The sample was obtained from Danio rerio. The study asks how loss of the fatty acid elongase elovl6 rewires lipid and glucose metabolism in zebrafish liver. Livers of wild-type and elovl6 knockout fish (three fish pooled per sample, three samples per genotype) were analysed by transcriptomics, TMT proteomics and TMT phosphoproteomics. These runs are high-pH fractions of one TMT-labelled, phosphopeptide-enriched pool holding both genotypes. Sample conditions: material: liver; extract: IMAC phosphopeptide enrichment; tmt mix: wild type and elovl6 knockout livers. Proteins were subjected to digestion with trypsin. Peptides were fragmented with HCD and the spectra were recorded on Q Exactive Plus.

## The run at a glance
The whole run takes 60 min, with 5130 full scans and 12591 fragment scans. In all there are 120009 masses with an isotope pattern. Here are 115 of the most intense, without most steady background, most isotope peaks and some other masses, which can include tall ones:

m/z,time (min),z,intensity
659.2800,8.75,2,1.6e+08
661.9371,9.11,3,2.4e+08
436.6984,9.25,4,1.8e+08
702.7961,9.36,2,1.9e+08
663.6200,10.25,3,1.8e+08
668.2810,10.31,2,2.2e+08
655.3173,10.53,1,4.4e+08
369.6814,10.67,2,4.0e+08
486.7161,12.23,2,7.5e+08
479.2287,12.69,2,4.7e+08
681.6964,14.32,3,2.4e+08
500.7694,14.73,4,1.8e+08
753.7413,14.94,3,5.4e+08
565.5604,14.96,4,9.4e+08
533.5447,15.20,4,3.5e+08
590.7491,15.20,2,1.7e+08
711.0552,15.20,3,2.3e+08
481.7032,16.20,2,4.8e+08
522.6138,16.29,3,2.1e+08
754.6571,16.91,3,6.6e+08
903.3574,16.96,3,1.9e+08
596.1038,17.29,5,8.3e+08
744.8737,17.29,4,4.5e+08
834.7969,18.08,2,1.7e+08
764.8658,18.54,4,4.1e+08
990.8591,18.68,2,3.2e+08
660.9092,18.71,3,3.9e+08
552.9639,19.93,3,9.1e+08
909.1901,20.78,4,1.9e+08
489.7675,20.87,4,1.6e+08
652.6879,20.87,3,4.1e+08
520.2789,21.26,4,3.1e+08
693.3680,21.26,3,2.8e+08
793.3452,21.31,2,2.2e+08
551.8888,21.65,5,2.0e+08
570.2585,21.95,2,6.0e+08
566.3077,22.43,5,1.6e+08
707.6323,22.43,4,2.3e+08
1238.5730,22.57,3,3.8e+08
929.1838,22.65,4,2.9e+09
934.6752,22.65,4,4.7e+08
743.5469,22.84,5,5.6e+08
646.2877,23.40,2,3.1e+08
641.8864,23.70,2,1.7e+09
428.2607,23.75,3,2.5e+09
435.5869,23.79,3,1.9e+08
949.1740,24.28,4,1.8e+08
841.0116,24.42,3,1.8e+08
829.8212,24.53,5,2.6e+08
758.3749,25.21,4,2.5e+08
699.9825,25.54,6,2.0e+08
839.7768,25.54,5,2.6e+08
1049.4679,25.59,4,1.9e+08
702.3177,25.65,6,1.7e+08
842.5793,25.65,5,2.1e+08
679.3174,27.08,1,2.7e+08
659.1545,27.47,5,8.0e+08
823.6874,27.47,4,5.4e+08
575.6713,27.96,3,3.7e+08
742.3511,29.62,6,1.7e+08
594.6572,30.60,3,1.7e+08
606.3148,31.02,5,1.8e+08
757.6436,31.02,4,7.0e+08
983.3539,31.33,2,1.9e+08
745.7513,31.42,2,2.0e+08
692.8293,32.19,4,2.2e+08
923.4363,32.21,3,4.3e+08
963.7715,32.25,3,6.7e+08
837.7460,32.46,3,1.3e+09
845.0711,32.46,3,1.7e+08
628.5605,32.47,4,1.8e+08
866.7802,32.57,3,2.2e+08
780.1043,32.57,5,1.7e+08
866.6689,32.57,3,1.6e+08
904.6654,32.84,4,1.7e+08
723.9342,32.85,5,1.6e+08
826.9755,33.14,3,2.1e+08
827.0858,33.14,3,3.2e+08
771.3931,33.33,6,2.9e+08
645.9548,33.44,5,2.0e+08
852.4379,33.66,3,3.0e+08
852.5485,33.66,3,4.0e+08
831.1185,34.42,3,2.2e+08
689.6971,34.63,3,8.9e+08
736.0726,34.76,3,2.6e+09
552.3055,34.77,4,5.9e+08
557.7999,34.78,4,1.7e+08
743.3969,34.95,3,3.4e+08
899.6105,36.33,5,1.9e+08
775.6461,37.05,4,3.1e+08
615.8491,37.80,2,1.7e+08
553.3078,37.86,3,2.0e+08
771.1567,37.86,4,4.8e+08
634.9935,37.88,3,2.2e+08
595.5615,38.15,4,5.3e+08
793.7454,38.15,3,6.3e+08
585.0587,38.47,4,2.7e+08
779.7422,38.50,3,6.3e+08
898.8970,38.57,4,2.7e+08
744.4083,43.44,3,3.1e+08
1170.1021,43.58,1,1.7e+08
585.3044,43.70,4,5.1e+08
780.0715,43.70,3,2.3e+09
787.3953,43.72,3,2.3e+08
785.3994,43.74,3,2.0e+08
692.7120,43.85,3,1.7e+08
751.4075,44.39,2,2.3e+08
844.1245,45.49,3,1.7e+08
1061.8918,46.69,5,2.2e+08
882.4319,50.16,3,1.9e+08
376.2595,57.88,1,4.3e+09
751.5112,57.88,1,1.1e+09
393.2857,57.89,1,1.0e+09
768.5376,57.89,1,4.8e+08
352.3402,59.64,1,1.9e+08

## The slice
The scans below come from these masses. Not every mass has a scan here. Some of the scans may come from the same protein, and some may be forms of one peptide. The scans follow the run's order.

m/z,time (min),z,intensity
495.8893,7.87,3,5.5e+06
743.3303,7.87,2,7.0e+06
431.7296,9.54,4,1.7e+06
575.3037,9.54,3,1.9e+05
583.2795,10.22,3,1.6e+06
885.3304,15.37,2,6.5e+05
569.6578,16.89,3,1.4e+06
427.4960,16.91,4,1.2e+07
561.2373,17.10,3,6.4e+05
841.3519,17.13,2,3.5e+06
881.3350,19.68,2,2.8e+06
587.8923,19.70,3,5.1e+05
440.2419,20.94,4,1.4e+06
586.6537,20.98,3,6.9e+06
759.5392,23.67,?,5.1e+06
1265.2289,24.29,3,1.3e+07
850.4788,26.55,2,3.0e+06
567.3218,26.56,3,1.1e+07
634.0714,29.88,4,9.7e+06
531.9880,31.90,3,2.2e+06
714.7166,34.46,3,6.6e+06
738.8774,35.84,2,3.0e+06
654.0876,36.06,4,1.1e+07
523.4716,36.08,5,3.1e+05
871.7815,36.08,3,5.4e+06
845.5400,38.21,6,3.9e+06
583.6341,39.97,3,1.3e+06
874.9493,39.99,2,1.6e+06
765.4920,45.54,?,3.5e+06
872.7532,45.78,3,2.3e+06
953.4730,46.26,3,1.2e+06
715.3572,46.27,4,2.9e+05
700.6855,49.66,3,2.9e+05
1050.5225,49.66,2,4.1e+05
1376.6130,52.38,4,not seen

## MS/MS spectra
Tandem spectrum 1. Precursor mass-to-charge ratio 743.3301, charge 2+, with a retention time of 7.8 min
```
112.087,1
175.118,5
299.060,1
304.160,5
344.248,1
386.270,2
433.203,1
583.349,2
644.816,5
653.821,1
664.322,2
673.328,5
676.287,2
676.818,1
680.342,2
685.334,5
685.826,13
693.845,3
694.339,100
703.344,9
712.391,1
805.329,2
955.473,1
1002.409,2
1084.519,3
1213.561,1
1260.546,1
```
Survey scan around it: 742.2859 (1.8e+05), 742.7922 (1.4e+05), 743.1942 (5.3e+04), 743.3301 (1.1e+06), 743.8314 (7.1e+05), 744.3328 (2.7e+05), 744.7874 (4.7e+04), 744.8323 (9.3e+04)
Match: [+229.1629]-RAGS[+79.9663]EGGEEER
How sure: high
Peak annotations: p-H3PO4++ at 694.339; y_1 at 175.118; y_2 at 304.160; b_9-H3PO4 at 1084.519; b_1 at 386.270; y_10-H3PO4 at 1002.409; y_6 at 676.287; b_4-H3PO4 at 583.349; y_7 at 805.329; b_10-H3PO4 at 1213.561; b_5-H3PO4 at 712.391; y_3 at 433.203; imm(R-NH3) at 112.087; b_8-H3PO4 at 955.473

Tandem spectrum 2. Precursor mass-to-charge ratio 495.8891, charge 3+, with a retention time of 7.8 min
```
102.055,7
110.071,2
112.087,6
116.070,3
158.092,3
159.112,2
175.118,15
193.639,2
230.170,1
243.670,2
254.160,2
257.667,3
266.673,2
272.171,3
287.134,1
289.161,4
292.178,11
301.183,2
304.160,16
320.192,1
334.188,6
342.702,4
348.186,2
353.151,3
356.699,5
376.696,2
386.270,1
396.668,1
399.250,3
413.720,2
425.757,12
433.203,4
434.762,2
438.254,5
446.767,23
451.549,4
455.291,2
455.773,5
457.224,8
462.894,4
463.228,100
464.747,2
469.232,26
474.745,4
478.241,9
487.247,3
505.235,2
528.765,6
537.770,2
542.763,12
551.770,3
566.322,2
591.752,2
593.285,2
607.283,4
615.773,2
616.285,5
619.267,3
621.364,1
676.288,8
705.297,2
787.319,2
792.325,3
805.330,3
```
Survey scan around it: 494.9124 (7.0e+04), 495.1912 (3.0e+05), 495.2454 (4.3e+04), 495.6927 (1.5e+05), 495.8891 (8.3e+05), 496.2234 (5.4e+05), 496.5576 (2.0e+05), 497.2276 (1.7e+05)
The same neutral mass as scan 1, at another charge and at about the same time. Recurring here: scan 1's b_1, y_1, y_2, y_3, y_6 and y_7.
Match: [+229.1629]-RAGS[+79.9663]EGGEEER
How sure: high
Peak annotations: p-H3PO4+++ at 463.228; y_2 at 304.160; y_1 at 175.118; b_9-H3PO4++ at 542.763; b_4-H3PO4++ at 292.178; b_8-H3PO4++ at 478.241; y_6 at 676.288; imm(E) at 102.055; imm(R-NH3) at 112.087; b_5-H3PO4++ at 356.699; b_10-H3PO4++ at 607.283; y_3 at 433.203; y_1-NH3 at 158.092; b_3++ at 257.667; y_5 at 619.267; y_7 at 805.330; b_7-H3PO4++ at 413.720; y_7-H2O at 787.319; b_1++ at 193.639; b_9++ at 591.752; b_1 at 386.270; tag ion at 230.170; y_2-NH3 at 287.134

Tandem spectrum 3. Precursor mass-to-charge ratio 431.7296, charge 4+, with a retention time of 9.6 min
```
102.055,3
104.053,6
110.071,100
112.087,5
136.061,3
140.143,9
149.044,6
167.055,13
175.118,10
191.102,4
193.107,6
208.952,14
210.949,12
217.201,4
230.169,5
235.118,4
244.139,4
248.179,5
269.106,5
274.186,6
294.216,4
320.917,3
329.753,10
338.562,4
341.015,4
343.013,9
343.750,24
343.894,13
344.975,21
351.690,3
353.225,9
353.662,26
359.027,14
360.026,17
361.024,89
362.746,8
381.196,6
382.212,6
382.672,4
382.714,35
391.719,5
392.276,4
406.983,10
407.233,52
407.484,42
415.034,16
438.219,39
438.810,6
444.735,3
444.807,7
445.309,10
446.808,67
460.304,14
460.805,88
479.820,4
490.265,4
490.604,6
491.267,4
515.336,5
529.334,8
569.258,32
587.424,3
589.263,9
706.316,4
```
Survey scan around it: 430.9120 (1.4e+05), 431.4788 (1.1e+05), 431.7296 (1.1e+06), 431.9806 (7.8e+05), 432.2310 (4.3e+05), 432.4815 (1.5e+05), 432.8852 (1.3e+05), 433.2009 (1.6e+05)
Match: [+229.1629]-K[+229.1629]VPHHMGHS[+79.9663]R
How sure: high
Peak annotations: imm(H) at 110.071; b_4++ at 460.805; p-H3PO4++++ at 407.233; p-H3PO4++++ 13C at 407.484; y_4-H3PO4 at 438.219; y_5-H3PO4 at 569.258; y_6-H3PO4++ at 353.662; b_2++ at 343.750; y_1 at 175.118; b_5+++ at 353.225; b_5++ at 529.334; y_3-H3PO4 at 381.196; imm(M) at 104.053; tag ion at 230.169; internal-HM at 269.106; imm(R-NH3) at 112.087; internal-PH at 235.118; y_3-H3PO4++ at 191.102; y_6-H3PO4 at 706.316; b_3++ at 392.276; b_1++ at 294.216; y_2-H3PO4 at 244.139; b_1 at 587.424

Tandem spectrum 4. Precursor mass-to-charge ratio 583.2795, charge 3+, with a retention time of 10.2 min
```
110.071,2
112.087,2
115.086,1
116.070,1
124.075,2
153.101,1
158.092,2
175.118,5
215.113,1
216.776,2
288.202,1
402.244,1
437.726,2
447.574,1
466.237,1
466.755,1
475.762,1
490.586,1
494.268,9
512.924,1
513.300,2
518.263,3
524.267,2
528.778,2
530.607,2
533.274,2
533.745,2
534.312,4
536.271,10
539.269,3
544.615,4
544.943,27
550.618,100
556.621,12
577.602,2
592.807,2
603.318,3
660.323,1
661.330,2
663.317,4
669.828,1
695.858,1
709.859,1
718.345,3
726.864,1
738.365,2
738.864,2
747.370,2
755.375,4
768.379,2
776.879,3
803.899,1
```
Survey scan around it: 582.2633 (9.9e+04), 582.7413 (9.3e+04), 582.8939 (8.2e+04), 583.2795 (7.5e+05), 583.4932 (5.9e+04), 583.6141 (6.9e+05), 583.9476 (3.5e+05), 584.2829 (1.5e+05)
Match: no peptide assigned

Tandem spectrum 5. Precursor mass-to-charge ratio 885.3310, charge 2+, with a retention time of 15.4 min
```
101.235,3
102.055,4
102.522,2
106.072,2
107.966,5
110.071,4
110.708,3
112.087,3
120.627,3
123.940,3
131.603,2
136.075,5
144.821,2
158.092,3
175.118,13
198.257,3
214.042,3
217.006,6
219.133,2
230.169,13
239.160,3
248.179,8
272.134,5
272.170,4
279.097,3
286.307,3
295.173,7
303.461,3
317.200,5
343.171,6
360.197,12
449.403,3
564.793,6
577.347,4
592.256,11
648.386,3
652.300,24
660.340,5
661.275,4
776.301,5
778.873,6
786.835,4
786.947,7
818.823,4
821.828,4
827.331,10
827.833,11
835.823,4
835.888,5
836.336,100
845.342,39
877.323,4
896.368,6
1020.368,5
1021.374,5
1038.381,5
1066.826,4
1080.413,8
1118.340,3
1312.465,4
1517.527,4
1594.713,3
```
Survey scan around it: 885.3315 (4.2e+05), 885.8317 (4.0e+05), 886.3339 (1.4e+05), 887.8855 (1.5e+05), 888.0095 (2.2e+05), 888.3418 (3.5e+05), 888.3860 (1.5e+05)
Match: [+229.1629]-SC[+57.0215]DS[+79.9663]DEDYEAGGR
How sure: high
Peak annotations: p-H3PO4++ at 836.336; y_6 at 652.300; tag ion at 230.169; y_1 at 175.118; y_4 at 360.197; b_3 at 592.256; y_10-H3PO4 at 1080.413; y_4-NH3 at 343.171; y_8 at 896.368; b_5-H3PO4 at 776.301; b_7-H3PO4 13C at 1021.374; imm(Y) at 136.075; b_7-H3PO4 at 1020.368; y_3-NH3 at 272.134; b_1 at 317.200; imm(E) at 102.055; b_9-H3PO4 at 1312.465; b_4-H3PO4 at 661.275; b_7 at 1118.340; imm(R-NH3) at 112.087; y_1-NH3 at 158.092; internal-DY at 279.097

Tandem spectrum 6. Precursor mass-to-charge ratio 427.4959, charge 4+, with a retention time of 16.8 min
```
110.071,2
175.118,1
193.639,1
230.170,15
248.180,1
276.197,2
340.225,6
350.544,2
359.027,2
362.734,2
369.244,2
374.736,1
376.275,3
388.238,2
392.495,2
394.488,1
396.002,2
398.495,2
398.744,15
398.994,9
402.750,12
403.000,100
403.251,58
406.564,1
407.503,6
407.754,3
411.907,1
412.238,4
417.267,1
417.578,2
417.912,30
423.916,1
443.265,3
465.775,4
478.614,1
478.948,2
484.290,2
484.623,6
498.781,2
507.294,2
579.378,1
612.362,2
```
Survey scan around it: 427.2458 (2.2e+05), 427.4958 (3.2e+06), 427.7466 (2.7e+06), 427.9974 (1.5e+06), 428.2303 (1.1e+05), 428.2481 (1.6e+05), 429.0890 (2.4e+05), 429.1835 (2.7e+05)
Match: [+229.1629]-RPIQHS[+79.9663]FRK[+229.1629]
How sure: high
Peak annotations: p-H3PO4++++ at 403.000; p-H3PO4++++ 13C at 403.251; tag ion at 230.170; y_3++ at 340.225; b_6-H3PO4++ at 465.775; y_5-H3PO4++ at 443.265; y_1 at 376.275; y_6-H3PO4++ at 507.294; imm(H) at 110.071; b_4++ at 362.734; y_8-H3PO4++ at 612.362; y_4-H3PO4++ at 374.736; b_1++ at 193.639; b_3-NH3 at 579.378

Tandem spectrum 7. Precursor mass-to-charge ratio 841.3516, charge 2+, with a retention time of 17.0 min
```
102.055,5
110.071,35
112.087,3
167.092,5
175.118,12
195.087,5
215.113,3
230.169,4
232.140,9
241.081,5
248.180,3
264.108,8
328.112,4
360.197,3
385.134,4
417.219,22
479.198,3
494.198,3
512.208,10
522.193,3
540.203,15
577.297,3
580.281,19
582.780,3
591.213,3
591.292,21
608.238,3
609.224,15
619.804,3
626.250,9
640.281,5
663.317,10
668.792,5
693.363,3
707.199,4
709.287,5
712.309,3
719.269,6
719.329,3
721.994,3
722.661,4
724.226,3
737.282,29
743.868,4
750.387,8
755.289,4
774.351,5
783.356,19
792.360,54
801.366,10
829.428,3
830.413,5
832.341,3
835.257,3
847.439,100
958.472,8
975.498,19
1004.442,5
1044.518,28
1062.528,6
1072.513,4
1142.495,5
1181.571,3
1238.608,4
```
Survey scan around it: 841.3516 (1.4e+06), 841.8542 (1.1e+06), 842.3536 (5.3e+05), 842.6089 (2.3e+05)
Match: [+42.0106]-SESGHS[+79.9663]QPGLYGQGR
How sure: high
Peak annotations: y_8 at 847.439; p-H3PO4++ at 792.360; imm(H) at 110.071; b_7-H3PO4 at 737.282; y_10-H3PO4 at 1044.518; y_4 at 417.219; y_11-H3PO4++ at 591.292; y_9 at 975.498; y_5 at 580.281; b_6-H3PO4 at 609.224; b_5 at 540.203; y_1 at 175.118; y_13-H3PO4++ at 663.317; a_5 at 512.208; y_2 at 232.140; y_7 at 750.387; y_9-NH3 at 958.472; b_2-H2O at 241.081; y_11++ at 640.281; b_10-H3PO4 at 1004.442; internal-GH at 195.087; internal-GH-CO at 167.092; y_10 at 1142.495; y_8-NH3 at 830.413; a_1 at 102.055; y_12++ at 668.792; b_6 at 707.199; b_3-H2O at 328.112; y_12-H3PO4 at 1238.608; b_4-H2O at 385.134; b_5-H2O at 522.193; p-H2O++ at 832.341; b_7 at 835.257; y_6 at 693.363; y_3 at 360.197; y_12-H3PO4++ at 619.804; imm(R-NH3) at 112.087; y_11-H3PO4 at 1181.571; y_13++ at 712.309; y_2-NH3 at 215.113

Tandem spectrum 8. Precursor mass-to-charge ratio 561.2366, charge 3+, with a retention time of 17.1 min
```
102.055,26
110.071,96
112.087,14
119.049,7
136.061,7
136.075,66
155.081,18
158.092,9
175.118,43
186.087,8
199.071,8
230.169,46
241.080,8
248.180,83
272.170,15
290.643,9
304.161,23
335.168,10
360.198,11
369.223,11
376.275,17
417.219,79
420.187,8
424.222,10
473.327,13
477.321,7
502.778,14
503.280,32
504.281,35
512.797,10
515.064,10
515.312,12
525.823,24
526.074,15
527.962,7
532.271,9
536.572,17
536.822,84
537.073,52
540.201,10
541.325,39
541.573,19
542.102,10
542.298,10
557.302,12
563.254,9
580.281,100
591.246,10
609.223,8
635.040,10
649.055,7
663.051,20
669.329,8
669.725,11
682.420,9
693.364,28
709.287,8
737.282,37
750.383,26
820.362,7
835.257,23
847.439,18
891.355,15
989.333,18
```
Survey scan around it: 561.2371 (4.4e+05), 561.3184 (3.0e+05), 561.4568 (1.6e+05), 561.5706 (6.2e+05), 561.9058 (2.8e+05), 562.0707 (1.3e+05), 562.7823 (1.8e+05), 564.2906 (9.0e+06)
The same neutral mass as scan 7, at another charge and at about the same time. The peaks in common include that scan's b_7, y_1, y_3, y_4, y_5, y_6, y_7 and y_8.
Match: [+42.0106]-SESGHS[+79.9663]QPGLYGQGR
How sure: medium
Runners-up: [+42.0106]-S[+79.9663]ESGHSQPGLYGQGR - very low; [+42.0106]-SES[+79.9663]GHSQPGLYGQGR - very low
Peak annotations, taking the likeliest candidate: y_5 at 580.281; imm(H) at 110.071; y_4 at 417.219; imm(Y) at 136.075; y_1 at 175.118; b_7-H3PO4 at 737.282; y_6 at 693.364; y_7 at 750.383; a_1 at 102.055; b_7 at 835.257; b_9 at 989.333; y_8 at 847.439; internal-PG at 155.081; b_9-H3PO4 at 891.355; imm(R-NH3) at 112.087; y_3 at 360.198; b_5 at 540.201; y_8++ at 424.222; y_1-NH3 at 158.092; y_5-NH3 at 563.254; y_5++ at 290.643; b_6-H3PO4 at 609.223; internal-GQ at 186.087; b_2-H2O at 241.080

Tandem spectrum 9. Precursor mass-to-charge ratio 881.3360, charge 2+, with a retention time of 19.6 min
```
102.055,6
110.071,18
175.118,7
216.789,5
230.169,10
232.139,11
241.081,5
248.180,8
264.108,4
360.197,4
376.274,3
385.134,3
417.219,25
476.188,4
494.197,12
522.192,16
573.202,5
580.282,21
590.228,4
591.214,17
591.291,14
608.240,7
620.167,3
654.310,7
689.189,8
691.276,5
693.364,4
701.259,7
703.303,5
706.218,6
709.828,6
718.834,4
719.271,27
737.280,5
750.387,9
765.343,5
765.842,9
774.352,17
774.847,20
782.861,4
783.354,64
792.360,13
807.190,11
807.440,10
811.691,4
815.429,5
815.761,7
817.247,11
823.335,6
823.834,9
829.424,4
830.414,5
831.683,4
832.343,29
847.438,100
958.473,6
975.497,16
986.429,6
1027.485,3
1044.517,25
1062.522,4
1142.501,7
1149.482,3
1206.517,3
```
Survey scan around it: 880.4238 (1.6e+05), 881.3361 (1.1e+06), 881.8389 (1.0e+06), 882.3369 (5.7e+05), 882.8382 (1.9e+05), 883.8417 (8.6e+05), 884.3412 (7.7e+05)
Against scan 7, this peptide measures about 79.97 Da heavier. The peaks in common include that scan's y_3, y_4, y_5, y_6, y_7, y_8, y_9 and y_10. Moved by the same mass: scan 7's b_5 to 620.167.
Match: [+42.0106]-SES[+79.9663]GHS[+79.9663]QPGLYGQGR
How sure: fairly high
Runners-up: [+42.0106]-S[+79.9663]ESGHS[+79.9663]QPGLYGQGR - very low
Peak annotations, taking the likeliest candidate: y_8 at 847.438; p-H3PO4++ at 832.343; y_10-H3PO4 at 1044.517; y_4 at 417.219; y_5 at 580.282; imm(H) at 110.071; b_5-H3PO4 at 522.192; y_9 at 975.497; y_11-H3PO4++ at 591.291; y_2 at 232.139; b_7-H3PO4 at 817.247; y_7 at 750.387; b_6-H3PO4 at 689.189; y_1 at 175.118; y_10 at 1142.501; y_9-NH3 at 958.473; a_1 at 102.055; b_2-H2O at 241.081; y_8-NH3 at 830.414; y_13-H3PO4++ at 703.303; y_6 at 693.364; y_3 at 360.197; b_4-H3PO4 at 385.134; b_5 at 620.167

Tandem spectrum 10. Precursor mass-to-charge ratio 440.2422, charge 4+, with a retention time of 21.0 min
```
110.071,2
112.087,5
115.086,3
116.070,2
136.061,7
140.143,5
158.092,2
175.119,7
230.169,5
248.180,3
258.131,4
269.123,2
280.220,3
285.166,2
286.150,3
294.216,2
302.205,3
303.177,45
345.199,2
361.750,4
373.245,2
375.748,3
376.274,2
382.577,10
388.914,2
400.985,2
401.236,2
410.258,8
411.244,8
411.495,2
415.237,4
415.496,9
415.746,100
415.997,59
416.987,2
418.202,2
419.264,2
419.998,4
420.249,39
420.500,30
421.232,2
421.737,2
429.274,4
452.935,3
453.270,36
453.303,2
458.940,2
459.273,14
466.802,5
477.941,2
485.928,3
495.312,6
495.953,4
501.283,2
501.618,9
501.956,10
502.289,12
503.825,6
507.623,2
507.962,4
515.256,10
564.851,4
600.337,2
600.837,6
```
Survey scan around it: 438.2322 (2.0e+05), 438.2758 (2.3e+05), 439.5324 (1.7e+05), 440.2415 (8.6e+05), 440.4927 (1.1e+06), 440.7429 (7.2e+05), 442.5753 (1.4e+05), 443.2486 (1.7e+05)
Match: [+229.1629]-K[+229.1629]YS[+79.9663]LGRPDQR
How sure: high
Peak annotations: p-H3PO4++++ at 415.746; p-H3PO4++++ 13C at 415.997; y_2 at 303.177; y_4 at 515.256; b_3-H3PO4++ at 410.258; y_1 at 175.119; b_5-H3PO4++ at 495.312; b_4-H3PO4++ at 466.802; tag ion at 230.169; imm(R-NH3) at 112.087; y_4++ at 258.131; b_6+++ at 415.237; y_2-NH3 at 286.150; b_8+++ at 485.928; b_2++ at 375.748; y_2-H2O at 285.166; y_3 at 418.202; b_1++ at 294.216; y_1-NH3 at 158.092; y_7++ 13C at 421.737; y_7++ at 421.232

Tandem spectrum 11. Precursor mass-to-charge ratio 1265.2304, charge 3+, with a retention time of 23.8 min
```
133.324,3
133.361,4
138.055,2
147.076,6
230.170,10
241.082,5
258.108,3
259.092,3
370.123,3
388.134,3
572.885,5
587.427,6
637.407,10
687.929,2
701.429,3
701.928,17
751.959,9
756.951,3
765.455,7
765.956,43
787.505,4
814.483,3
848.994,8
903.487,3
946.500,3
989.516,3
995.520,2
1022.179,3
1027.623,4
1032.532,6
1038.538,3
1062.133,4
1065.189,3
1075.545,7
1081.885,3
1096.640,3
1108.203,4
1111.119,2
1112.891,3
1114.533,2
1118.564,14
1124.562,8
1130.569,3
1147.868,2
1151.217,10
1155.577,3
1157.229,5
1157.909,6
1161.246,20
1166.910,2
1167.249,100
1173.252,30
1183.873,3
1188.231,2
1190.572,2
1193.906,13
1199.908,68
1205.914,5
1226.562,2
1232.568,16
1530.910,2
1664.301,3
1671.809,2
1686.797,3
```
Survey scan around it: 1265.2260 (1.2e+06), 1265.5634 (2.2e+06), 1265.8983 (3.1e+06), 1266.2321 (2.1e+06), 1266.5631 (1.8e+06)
Match: no confident match

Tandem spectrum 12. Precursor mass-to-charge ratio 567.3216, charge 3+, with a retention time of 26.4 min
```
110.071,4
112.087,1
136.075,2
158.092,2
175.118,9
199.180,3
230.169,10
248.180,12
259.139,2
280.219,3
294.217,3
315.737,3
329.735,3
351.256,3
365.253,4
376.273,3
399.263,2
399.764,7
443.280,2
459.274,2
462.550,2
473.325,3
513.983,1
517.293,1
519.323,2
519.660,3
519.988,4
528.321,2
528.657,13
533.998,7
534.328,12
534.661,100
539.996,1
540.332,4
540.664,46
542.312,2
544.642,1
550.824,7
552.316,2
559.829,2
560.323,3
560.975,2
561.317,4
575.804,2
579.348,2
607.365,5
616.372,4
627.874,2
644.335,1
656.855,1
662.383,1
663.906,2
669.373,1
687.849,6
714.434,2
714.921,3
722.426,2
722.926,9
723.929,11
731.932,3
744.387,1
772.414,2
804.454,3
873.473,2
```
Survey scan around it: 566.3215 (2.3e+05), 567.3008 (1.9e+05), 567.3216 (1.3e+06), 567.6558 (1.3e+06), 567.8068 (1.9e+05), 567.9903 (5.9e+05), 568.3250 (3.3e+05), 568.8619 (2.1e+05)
Match: [+229.1629]-K[+229.1629]AAS[+79.9663]STNLLTR
How sure: high
Peak annotations: p-H3PO4+++ at 534.661; tag ion at 230.169; y_1 at 175.118; b_4-H3PO4++ at 399.764; b_7-H3PO4++ at 550.824; b_8-H3PO4++ at 607.365; p-H2O+++ at 561.317; b_3++ at 365.253; y_5 at 616.372; y_7 at 804.454; b_2++ at 329.735; b_1++ at 294.217; y_8-H3PO4 at 873.473; y_2-NH3 at 259.139; b_10-H3PO4++ at 714.434; b_5-H3PO4++ at 443.280; y_1-NH3 at 158.092; b_9-H3PO4++ at 663.906; imm(R-NH3) at 112.087

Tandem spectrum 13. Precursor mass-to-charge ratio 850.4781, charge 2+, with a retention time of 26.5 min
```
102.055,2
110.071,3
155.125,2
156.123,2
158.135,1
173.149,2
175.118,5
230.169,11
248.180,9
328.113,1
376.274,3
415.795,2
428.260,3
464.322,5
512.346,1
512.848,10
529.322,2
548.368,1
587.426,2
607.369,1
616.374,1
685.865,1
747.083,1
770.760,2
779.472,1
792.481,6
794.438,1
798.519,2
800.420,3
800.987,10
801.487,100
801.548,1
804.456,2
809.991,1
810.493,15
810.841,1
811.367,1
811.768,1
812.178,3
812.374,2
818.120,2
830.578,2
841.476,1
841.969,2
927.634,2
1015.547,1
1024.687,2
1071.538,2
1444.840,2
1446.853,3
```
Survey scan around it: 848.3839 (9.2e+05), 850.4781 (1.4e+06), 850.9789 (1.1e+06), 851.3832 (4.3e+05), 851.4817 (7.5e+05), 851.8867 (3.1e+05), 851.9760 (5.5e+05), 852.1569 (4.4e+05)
Same neutral mass as scan 12, at another charge and at about the same time. Recurring here: that scan's y_1, y_5 and y_7.
Match: [+229.1629]-K[+229.1629]AAS[+79.9663]STNLLTR
How sure: high
Peak annotations: p-H3PO4++ at 801.487; tag ion at 230.169; y_1 at 175.118; b_1 at 587.426; b_4-H3PO4 at 798.519; y_7 at 804.456; p-NH3++ at 841.969; y_10-H3PO4 at 1015.547; y_5 at 616.374; p-H2O++ at 841.476; b_8-H3PO4++ at 607.369

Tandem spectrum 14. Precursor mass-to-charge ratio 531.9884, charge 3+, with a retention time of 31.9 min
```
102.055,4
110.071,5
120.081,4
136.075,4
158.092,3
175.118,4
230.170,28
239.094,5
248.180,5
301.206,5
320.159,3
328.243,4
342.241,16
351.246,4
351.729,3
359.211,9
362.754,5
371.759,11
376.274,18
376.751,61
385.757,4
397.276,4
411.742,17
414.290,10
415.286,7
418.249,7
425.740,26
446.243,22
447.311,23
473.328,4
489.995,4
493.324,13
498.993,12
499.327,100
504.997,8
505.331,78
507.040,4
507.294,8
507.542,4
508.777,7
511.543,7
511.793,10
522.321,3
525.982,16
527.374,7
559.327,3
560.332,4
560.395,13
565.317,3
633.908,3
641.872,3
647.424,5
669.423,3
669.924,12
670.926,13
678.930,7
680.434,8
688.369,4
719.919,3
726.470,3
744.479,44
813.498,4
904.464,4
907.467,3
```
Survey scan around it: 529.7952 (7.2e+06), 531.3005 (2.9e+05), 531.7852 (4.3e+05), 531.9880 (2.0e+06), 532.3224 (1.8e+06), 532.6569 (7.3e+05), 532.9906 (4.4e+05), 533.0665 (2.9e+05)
Match: [+229.1629]-AIIRS[+79.9663]PSLAK[+229.1629]
How sure: high
Peak annotations: p-H3PO4+++ at 499.327; b_5-H3PO4++ at 376.751; y_5 at 744.479; tag ion at 230.170; b_5++ at 425.740; y_2 at 447.311; y_1 at 376.274; p-H2O+++ at 525.982; b_4++ at 342.241; y_3 at 560.395; b_2 at 414.290; b_3 at 527.374; b_7-H2O++ at 508.777; y_4 at 647.424; b_1 at 301.206; y_6-H3PO4 at 813.498; y_5-H2O at 726.470; b_8-H2O++ at 565.317

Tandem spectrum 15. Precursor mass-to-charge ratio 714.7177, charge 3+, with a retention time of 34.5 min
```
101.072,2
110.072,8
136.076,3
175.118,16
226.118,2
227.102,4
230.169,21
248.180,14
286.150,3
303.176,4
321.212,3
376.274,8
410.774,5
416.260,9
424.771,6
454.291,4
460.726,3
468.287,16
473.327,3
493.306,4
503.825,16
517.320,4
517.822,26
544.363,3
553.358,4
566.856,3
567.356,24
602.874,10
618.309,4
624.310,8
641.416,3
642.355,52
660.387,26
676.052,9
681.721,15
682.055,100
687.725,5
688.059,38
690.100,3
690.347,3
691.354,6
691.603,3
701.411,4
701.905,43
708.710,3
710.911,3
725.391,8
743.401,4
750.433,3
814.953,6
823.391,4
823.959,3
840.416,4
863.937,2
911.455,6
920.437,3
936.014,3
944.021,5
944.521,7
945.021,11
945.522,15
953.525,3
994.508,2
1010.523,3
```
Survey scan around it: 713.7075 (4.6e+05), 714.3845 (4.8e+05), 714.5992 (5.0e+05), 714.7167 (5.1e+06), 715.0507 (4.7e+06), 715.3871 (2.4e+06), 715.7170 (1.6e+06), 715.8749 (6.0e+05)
Match: [+229.1629]-GK[+229.1629]GFSVVADT[+79.9663]PELQR
How sure: high
Peak annotations: p-H3PO4+++ at 682.055; y_5 at 642.355; b_10-H3PO4++ at 701.905; b_9++ at 660.387; b_6++ at 517.822; b_7++ at 567.356; tag ion at 230.169; y_1 at 175.118; b_5++ at 468.287; b_8++ at 602.874; y_3 at 416.260; y_6-H3PO4 at 725.391; y_8-H3PO4 at 911.455; b_12-H3PO4++ at 814.953; b_4++ at 424.771; y_2 at 303.176; internal-PE at 227.102; y_7-H3PO4 at 840.416; p-H2O+++ at 708.710; y_9-H3PO4 at 1010.523; b_11-H3PO4++ at 750.433; y_2-NH3 at 286.150; imm(Q) at 101.072; b_12++ at 863.937

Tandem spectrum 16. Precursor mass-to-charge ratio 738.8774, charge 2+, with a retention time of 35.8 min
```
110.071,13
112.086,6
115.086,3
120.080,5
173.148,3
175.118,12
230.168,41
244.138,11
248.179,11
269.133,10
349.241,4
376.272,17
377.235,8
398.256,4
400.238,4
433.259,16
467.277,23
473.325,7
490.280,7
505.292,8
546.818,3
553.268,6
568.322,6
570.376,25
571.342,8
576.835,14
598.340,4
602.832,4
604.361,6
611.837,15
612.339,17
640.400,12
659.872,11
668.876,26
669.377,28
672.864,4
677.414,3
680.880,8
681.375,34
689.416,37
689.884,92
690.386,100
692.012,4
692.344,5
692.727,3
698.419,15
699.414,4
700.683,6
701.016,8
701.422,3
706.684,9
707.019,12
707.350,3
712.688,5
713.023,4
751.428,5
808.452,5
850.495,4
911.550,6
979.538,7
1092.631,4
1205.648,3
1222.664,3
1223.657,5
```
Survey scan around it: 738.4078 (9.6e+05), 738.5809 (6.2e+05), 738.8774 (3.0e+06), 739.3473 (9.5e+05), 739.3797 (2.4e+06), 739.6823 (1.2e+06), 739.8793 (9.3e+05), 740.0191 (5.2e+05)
Match: [+229.1629]-FQVFVERS[+79.9663]R
How sure: fairly high
Peak annotations: p-H3PO4++ 13C at 690.386; p-H3PO4++ at 689.884; tag ion at 230.168; y_1 at 175.118; y_2-H3PO4 at 244.138; b_1 at 377.235; b_2 at 505.292; b_6 at 979.538; b_3 at 604.361; b_7++ at 568.322; imm(R-NH3) at 112.086; b_4 at 751.428; imm(F) at 120.080; y_3-H3PO4 at 400.238; a_1 at 349.241; b_5 at 850.495; b_8-H3PO4++ at 602.832

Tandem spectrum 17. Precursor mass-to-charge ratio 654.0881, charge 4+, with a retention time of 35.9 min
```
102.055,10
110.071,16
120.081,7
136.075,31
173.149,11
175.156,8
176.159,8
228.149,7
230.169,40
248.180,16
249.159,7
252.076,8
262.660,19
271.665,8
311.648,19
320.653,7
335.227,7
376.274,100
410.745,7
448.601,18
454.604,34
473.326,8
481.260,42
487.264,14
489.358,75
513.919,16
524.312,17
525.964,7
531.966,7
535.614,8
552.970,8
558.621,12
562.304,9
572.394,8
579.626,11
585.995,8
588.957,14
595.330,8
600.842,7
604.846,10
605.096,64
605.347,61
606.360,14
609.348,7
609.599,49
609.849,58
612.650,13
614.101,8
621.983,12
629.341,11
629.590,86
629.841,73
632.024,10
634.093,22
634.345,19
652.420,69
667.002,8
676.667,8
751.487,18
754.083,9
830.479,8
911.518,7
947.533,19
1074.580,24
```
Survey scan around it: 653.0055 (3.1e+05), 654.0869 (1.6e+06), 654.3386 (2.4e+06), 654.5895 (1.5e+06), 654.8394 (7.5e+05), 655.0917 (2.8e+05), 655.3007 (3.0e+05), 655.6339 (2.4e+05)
Match: [+229.1629]-S[+79.9663]RS[+79.9663]PHK[+229.1629]LDYC[+57.0215]VYLK[+229.1629]
How sure: high
Peak annotations: y_1 at 376.274; p-H3PO4++++ at 629.590; y_2 at 489.358; p-H3PO4++++ 13C at 629.841; y_3 at 652.420; tag ion at 230.169; imm(Y) at 136.075; y_6 at 1074.580; b_3-H3PO4++ at 311.648; y_11++ at 947.533; y_4 at 751.487; b_8+++ at 513.919; imm(H) at 110.071; y_11+++ at 632.024; y_9++ at 830.479; y_5 at 911.518; b_2-H3PO4++ at 228.149

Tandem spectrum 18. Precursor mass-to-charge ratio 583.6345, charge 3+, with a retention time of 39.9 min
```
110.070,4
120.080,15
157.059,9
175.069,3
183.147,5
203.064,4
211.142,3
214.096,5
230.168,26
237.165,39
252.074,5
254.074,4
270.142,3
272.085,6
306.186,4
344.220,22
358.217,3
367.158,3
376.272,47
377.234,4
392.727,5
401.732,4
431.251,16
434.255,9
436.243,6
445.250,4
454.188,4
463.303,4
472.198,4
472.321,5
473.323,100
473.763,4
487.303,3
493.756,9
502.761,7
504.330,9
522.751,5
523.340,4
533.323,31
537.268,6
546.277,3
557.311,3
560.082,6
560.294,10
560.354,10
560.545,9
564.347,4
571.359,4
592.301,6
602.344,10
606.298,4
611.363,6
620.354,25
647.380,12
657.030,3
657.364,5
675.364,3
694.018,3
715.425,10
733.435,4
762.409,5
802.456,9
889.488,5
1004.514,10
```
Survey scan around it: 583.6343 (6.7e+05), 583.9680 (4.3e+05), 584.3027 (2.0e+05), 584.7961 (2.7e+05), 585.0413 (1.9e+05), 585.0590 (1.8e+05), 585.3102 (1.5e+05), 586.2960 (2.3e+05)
Match: [+229.1629]-FGVSLS[+79.9663]SDSSPK[+229.1629]
How sure: fairly high
Runners-up: [+229.1629]-FGVSLSS[+79.9663]DSSPK[+229.1629] - very low
Peak annotations, taking the likeliest candidate: y_2 at 473.323; y_1 at 376.272; y_2++ at 237.165; b_3 at 533.323; tag ion at 230.168; b_4 at 620.354; imm(F) at 120.080; y_4 at 647.380; b_5-H2O at 715.425; b_8-H3PO4 at 1004.514; y_3 at 560.354; b_4-H2O at 602.344; internal-SS-H2O at 157.059; b_2 at 434.255; b_6-H3PO4 at 802.456; y_5 at 762.409; b_7-H3PO4 at 889.488; internal-SD at 203.064; b_1 at 377.234; b_5 at 733.435; internal-SS at 175.069

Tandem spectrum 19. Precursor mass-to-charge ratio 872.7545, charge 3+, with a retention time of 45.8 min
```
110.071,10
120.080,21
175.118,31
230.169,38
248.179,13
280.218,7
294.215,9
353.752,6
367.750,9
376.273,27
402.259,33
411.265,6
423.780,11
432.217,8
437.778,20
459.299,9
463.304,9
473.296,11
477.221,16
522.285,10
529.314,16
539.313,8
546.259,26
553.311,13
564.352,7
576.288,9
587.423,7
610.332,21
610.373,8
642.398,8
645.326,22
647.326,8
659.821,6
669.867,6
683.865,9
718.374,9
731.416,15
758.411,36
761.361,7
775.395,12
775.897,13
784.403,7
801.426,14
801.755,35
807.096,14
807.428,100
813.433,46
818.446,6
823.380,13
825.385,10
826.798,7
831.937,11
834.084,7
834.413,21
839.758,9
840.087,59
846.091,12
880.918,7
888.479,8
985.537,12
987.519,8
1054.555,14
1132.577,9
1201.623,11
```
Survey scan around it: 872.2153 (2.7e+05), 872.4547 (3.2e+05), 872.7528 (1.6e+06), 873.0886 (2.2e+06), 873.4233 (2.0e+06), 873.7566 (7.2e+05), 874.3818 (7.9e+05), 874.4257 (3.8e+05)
Match: [+229.1629]-K[+229.1629]FS[+79.9663]AAC[+57.0215]NFS[+79.9663]NILVNQER
How sure: high
Peak annotations: p-H3PO4+++ at 840.087; tag ion at 230.169; y_6 at 758.411; b_3-H3PO4++ at 402.259; y_1 at 175.118; y_4 at 546.259; y_5 at 645.326; b_7-H3PO4++ at 610.332; imm(F) at 120.080; b_4-H3PO4++ at 437.778; y_9-H3PO4 at 1054.555; b_6-H3PO4++ at 553.311; y_8 at 985.537; y_10-H3PO4 at 1201.623; b_5-H3PO4++ at 473.296; b_5++ at 522.285; b_1++ at 294.215; b_8-H3PO4++ at 683.865; b_2++ at 367.750; y_3 at 432.217; b_1 at 587.423

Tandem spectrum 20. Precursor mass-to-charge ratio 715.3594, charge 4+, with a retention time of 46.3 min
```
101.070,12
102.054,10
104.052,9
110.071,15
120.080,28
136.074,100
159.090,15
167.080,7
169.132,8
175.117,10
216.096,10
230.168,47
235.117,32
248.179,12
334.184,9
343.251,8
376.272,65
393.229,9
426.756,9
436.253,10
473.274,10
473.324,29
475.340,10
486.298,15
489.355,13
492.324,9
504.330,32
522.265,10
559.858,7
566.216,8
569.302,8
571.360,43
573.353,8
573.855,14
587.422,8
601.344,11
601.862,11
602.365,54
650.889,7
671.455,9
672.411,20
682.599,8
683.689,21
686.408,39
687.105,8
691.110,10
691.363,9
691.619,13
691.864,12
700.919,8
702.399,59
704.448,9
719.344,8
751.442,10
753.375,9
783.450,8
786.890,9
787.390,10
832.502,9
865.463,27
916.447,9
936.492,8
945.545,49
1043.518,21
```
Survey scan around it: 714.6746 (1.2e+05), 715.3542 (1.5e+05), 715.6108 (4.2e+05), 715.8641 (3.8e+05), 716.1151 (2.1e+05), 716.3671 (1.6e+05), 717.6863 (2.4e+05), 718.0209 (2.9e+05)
Match: [+229.1629]-LLDMYASQSEDPHVPPPVS[+79.9663]PTLR
How sure: fairly high
Peak annotations: imm(Y) at 136.074; b_4 at 702.399; y_9-H3PO4 at 945.545; tag ion at 230.168; b_3 at 571.360; b_5 at 865.463; y_9 at 1043.518; imm(H) at 110.071; y_4 at 486.298; imm(Q) at 101.070; y_9-H3PO4++ at 473.274; y_1 at 175.117; imm(E) at 102.054; y_7-H3PO4 at 751.442; y_9++ at 522.265; imm(M) at 104.052; internal-PHV at 334.184; b_6 at 936.492; b_1 at 343.251

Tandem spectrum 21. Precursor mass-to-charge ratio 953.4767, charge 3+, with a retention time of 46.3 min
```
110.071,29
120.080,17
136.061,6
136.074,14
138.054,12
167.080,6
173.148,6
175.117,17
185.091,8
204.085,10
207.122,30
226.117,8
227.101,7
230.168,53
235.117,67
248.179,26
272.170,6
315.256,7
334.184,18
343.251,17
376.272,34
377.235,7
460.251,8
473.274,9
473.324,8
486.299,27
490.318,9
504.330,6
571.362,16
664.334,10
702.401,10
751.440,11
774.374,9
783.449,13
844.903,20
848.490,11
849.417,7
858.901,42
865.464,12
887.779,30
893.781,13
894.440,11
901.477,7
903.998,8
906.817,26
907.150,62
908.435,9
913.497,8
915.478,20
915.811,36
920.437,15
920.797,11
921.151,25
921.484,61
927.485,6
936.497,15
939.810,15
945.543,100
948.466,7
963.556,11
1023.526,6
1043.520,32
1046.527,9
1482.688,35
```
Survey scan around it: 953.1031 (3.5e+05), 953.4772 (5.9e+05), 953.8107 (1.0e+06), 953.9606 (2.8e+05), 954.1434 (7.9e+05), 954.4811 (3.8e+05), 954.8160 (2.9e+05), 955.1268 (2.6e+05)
Same neutral mass as scan 20, in a different charge state and at about the same time. The peaks in common include that scan's b_1, b_3, b_4, b_5, b_6, y_1, y_4 and y_9.
Match: [+229.1629]-LLDMYASQSEDPHVPPPVS[+79.9663]PTLR
How sure: high
Peak annotations: y_9-H3PO4 at 945.543; tag ion at 230.168; b_13++ at 858.901; b_11 at 1482.688; y_9 at 1043.520; imm(H) at 110.071; y_4 at 486.299; internal-PHV at 334.184; b_1 at 343.251; y_1 at 175.117; b_3 at 571.362; b_6 at 936.497; imm(Y) at 136.074; b_5 at 865.464; y_7-H3PO4 at 751.440; p-H3PO4+++ at 920.797; y_8-H3PO4 at 848.490; b_4 at 702.401; b_14++ at 908.435; y_9-H3PO4++ at 473.274; a_1 at 315.256; y_7 at 849.417; b_7 at 1023.526

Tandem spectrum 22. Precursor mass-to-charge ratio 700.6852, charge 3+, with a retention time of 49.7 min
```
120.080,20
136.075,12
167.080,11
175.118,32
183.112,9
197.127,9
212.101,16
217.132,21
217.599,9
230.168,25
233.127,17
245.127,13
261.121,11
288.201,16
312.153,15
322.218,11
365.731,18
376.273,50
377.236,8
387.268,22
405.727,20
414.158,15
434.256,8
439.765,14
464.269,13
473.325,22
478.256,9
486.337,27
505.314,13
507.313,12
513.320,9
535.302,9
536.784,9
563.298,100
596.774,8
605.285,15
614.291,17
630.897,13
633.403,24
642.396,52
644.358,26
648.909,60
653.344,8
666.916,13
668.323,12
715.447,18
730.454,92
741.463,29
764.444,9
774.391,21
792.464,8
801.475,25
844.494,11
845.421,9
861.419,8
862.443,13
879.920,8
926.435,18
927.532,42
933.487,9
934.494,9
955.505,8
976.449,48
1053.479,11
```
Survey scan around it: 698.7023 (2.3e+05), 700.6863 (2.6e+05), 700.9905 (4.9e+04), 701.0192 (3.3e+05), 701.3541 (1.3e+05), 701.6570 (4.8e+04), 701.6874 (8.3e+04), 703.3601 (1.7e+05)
Match: [+229.1629]-FGEPNSDVT[+79.9663]NPFVVIR
How sure: high
Peak annotations: b_3 at 563.298; y_6 at 730.454; b_7 at 976.449; y_8-H3PO4 at 927.532; y_1 at 175.118; y_4 at 486.337; tag ion at 230.168; y_5 at 633.403; y_3 at 387.268; b_5 at 774.391; internal-PF-CO at 217.132; imm(F) at 120.080; y_6++ at 365.731; internal-PN at 212.101; y_2 at 288.201; internal-PNSD at 414.158; y_8-H3PO4++ at 464.269; internal-PF at 245.127; y_7 at 844.494; a_3 at 535.302; b_6 at 861.419; b_2 at 434.256; b_1 at 377.236

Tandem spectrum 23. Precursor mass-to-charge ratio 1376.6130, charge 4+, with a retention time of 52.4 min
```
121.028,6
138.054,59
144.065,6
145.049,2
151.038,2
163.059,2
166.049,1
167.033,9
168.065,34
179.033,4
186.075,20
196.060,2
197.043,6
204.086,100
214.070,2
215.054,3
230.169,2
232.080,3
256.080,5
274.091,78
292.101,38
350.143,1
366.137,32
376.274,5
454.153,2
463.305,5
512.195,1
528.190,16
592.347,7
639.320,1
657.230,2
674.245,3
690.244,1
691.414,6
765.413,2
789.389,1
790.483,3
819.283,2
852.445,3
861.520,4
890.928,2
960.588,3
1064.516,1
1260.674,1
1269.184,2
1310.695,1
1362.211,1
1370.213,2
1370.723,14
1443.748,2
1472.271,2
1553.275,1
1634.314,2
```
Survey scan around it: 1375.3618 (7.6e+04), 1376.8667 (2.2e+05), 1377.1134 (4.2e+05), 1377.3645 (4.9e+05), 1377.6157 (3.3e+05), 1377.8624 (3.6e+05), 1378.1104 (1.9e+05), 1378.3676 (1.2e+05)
Match: [+229.1629]-LYC[+57.0215]VSPDN[+2966.0314]VSNVVAVVESK[+229.1629]
How sure: fairly high
Peak annotations: oxonium HexNAc at 204.086; oxonium NeuAc-H2O at 274.091; oxonium HexNAc fragment at 138.054; oxonium NeuAc at 292.101; oxonium HexNAc-2H2O at 168.065; oxonium HexHexNAc at 366.137; oxonium HexNAc-H2O at 186.075; oxonium Hex2HexNAc at 528.190; Y1++ at 1370.723; y_3 at 592.347; oxonium HexNAc fragment at 144.065; y_4 at 691.414; y_2 at 463.305; y_1 at 376.274; y_6 at 861.520; y_7 at 960.588; y_5 at 790.483; b_5 at 852.445; Y1+Fuc++ at 1443.748; Y0++ at 1269.184; oxonium HexHexNAcNeuAc at 657.230; Y4++ at 1634.314; b_4 at 765.413; Y2++ at 1472.271; tag ion at 230.169; b_7 at 1064.516; oxonium HexHexNAcFuc at 512.195; Y3++ at 1553.275

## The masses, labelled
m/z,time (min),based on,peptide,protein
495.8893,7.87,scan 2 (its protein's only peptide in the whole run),[+229.1629]-RAGS[+79.9663]EGGEEER,gigyf1b (rests on one peptide)
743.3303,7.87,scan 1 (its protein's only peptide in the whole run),[+229.1629]-RAGS[+79.9663]EGGEEER,gigyf1b (rests on one peptide)
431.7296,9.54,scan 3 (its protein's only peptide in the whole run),[+229.1629]-K[+229.1629]VPHHMGHS[+79.9663]R,secisbp2l (rests on one peptide)
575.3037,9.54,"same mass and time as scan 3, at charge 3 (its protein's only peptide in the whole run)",[+229.1629]-K[+229.1629]VPHHMGHS[+79.9663]R,secisbp2l (rests on one peptide)
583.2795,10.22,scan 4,unknown,-
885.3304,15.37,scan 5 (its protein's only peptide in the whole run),[+229.1629]-SC[+57.0215]DS[+79.9663]DEDYEAGGR,plekhh1 (rests on one peptide)
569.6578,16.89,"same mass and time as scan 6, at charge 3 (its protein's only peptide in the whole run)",[+229.1629]-RPIQHS[+79.9663]FRK[+229.1629],itih3b.1 (rests on one peptide)
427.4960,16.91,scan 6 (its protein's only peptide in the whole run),[+229.1629]-RPIQHS[+79.9663]FRK[+229.1629],itih3b.1 (rests on one peptide)
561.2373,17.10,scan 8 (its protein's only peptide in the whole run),[+42.0106]-SESGHS[+79.9663]QPGLYGQGR (site uncertain),smg9 (rests on one peptide)
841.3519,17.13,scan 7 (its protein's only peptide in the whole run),[+42.0106]-SESGHS[+79.9663]QPGLYGQGR,smg9 (rests on one peptide)
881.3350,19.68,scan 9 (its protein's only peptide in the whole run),[+42.0106]-SES[+79.9663]GHS[+79.9663]QPGLYGQGR (site uncertain),smg9 (rests on one peptide)
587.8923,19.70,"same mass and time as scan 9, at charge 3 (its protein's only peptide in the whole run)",[+42.0106]-SES[+79.9663]GHS[+79.9663]QPGLYGQGR (site uncertain),smg9 (rests on one peptide)
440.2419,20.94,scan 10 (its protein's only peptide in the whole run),[+229.1629]-K[+229.1629]YS[+79.9663]LGRPDQR,si:dkeyp-23e4.3 (rests on one peptide)
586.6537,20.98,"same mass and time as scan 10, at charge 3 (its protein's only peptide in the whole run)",[+229.1629]-K[+229.1629]YS[+79.9663]LGRPDQR,si:dkeyp-23e4.3 (rests on one peptide)
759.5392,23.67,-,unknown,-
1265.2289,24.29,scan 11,unknown,-
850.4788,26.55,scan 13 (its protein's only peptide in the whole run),[+229.1629]-K[+229.1629]AAS[+79.9663]STNLLTR,eml3 (rests on one peptide)
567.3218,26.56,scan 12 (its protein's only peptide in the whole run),[+229.1629]-K[+229.1629]AAS[+79.9663]STNLLTR,eml3 (rests on one peptide)
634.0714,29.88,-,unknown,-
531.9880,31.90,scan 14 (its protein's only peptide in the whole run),[+229.1629]-AIIRS[+79.9663]PSLAK[+229.1629],ldlrap1b (rests on one peptide)
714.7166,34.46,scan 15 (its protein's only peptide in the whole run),[+229.1629]-GK[+229.1629]GFSVVADT[+79.9663]PELQR,lasp1 (rests on one peptide)
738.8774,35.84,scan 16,[+229.1629]-FQVFVERS[+79.9663]R,eepd1
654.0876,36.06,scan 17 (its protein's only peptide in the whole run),[+229.1629]-S[+79.9663]RS[+79.9663]PHK[+229.1629]LDYC[+57.0215]VYLK[+229.1629],rbm12 (rests on one peptide)
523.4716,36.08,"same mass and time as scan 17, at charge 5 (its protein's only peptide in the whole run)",[+229.1629]-S[+79.9663]RS[+79.9663]PHK[+229.1629]LDYC[+57.0215]VYLK[+229.1629],rbm12 (rests on one peptide)
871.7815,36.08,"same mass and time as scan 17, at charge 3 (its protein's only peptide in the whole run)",[+229.1629]-S[+79.9663]RS[+79.9663]PHK[+229.1629]LDYC[+57.0215]VYLK[+229.1629],rbm12 (rests on one peptide)
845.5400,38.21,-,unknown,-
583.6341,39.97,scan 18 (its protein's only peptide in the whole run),[+229.1629]-FGVSLS[+79.9663]SDSSPK[+229.1629] (site uncertain),ppp6r2a (rests on one peptide)
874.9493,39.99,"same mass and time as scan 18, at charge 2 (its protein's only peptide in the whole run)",[+229.1629]-FGVSLS[+79.9663]SDSSPK[+229.1629] (site uncertain),ppp6r2a (rests on one peptide)
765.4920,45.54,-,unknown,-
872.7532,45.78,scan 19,[+229.1629]-K[+229.1629]FS[+79.9663]AAC[+57.0215]NFS[+79.9663]NILVNQER,eepd1
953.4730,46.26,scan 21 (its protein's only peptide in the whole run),[+229.1629]-LLDMYASQSEDPHVPPPVS[+79.9663]PTLR,bcl2l12 (rests on one peptide)
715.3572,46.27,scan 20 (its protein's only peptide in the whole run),[+229.1629]-LLDMYASQSEDPHVPPPVS[+79.9663]PTLR,bcl2l12 (rests on one peptide)
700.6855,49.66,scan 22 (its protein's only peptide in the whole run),[+229.1629]-FGEPNSDVT[+79.9663]NPFVVIR,Uncharacterized protein zgc:171601 isoform X1 (A0A8M1RJH2) (rests on one peptide)
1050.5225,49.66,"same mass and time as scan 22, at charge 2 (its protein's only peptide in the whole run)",[+229.1629]-FGEPNSDVT[+79.9663]NPFVVIR,Uncharacterized protein zgc:171601 isoform X1 (A0A8M1RJH2) (rests on one peptide)
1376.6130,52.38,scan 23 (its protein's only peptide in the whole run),[+229.1629]-LYC[+57.0215]VSPDN[+2966.0314]VSNVVAVVESK[+229.1629],vmo1a (rests on one peptide)

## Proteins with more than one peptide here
- Scans 16 and 19: 2 peptides of Endonuclease/exonuclease/phosphatase family domain-containing protein 1 (eepd1, Q6TEQ0). These scans cover residues 24-40 and 183-191 of its 550 residues.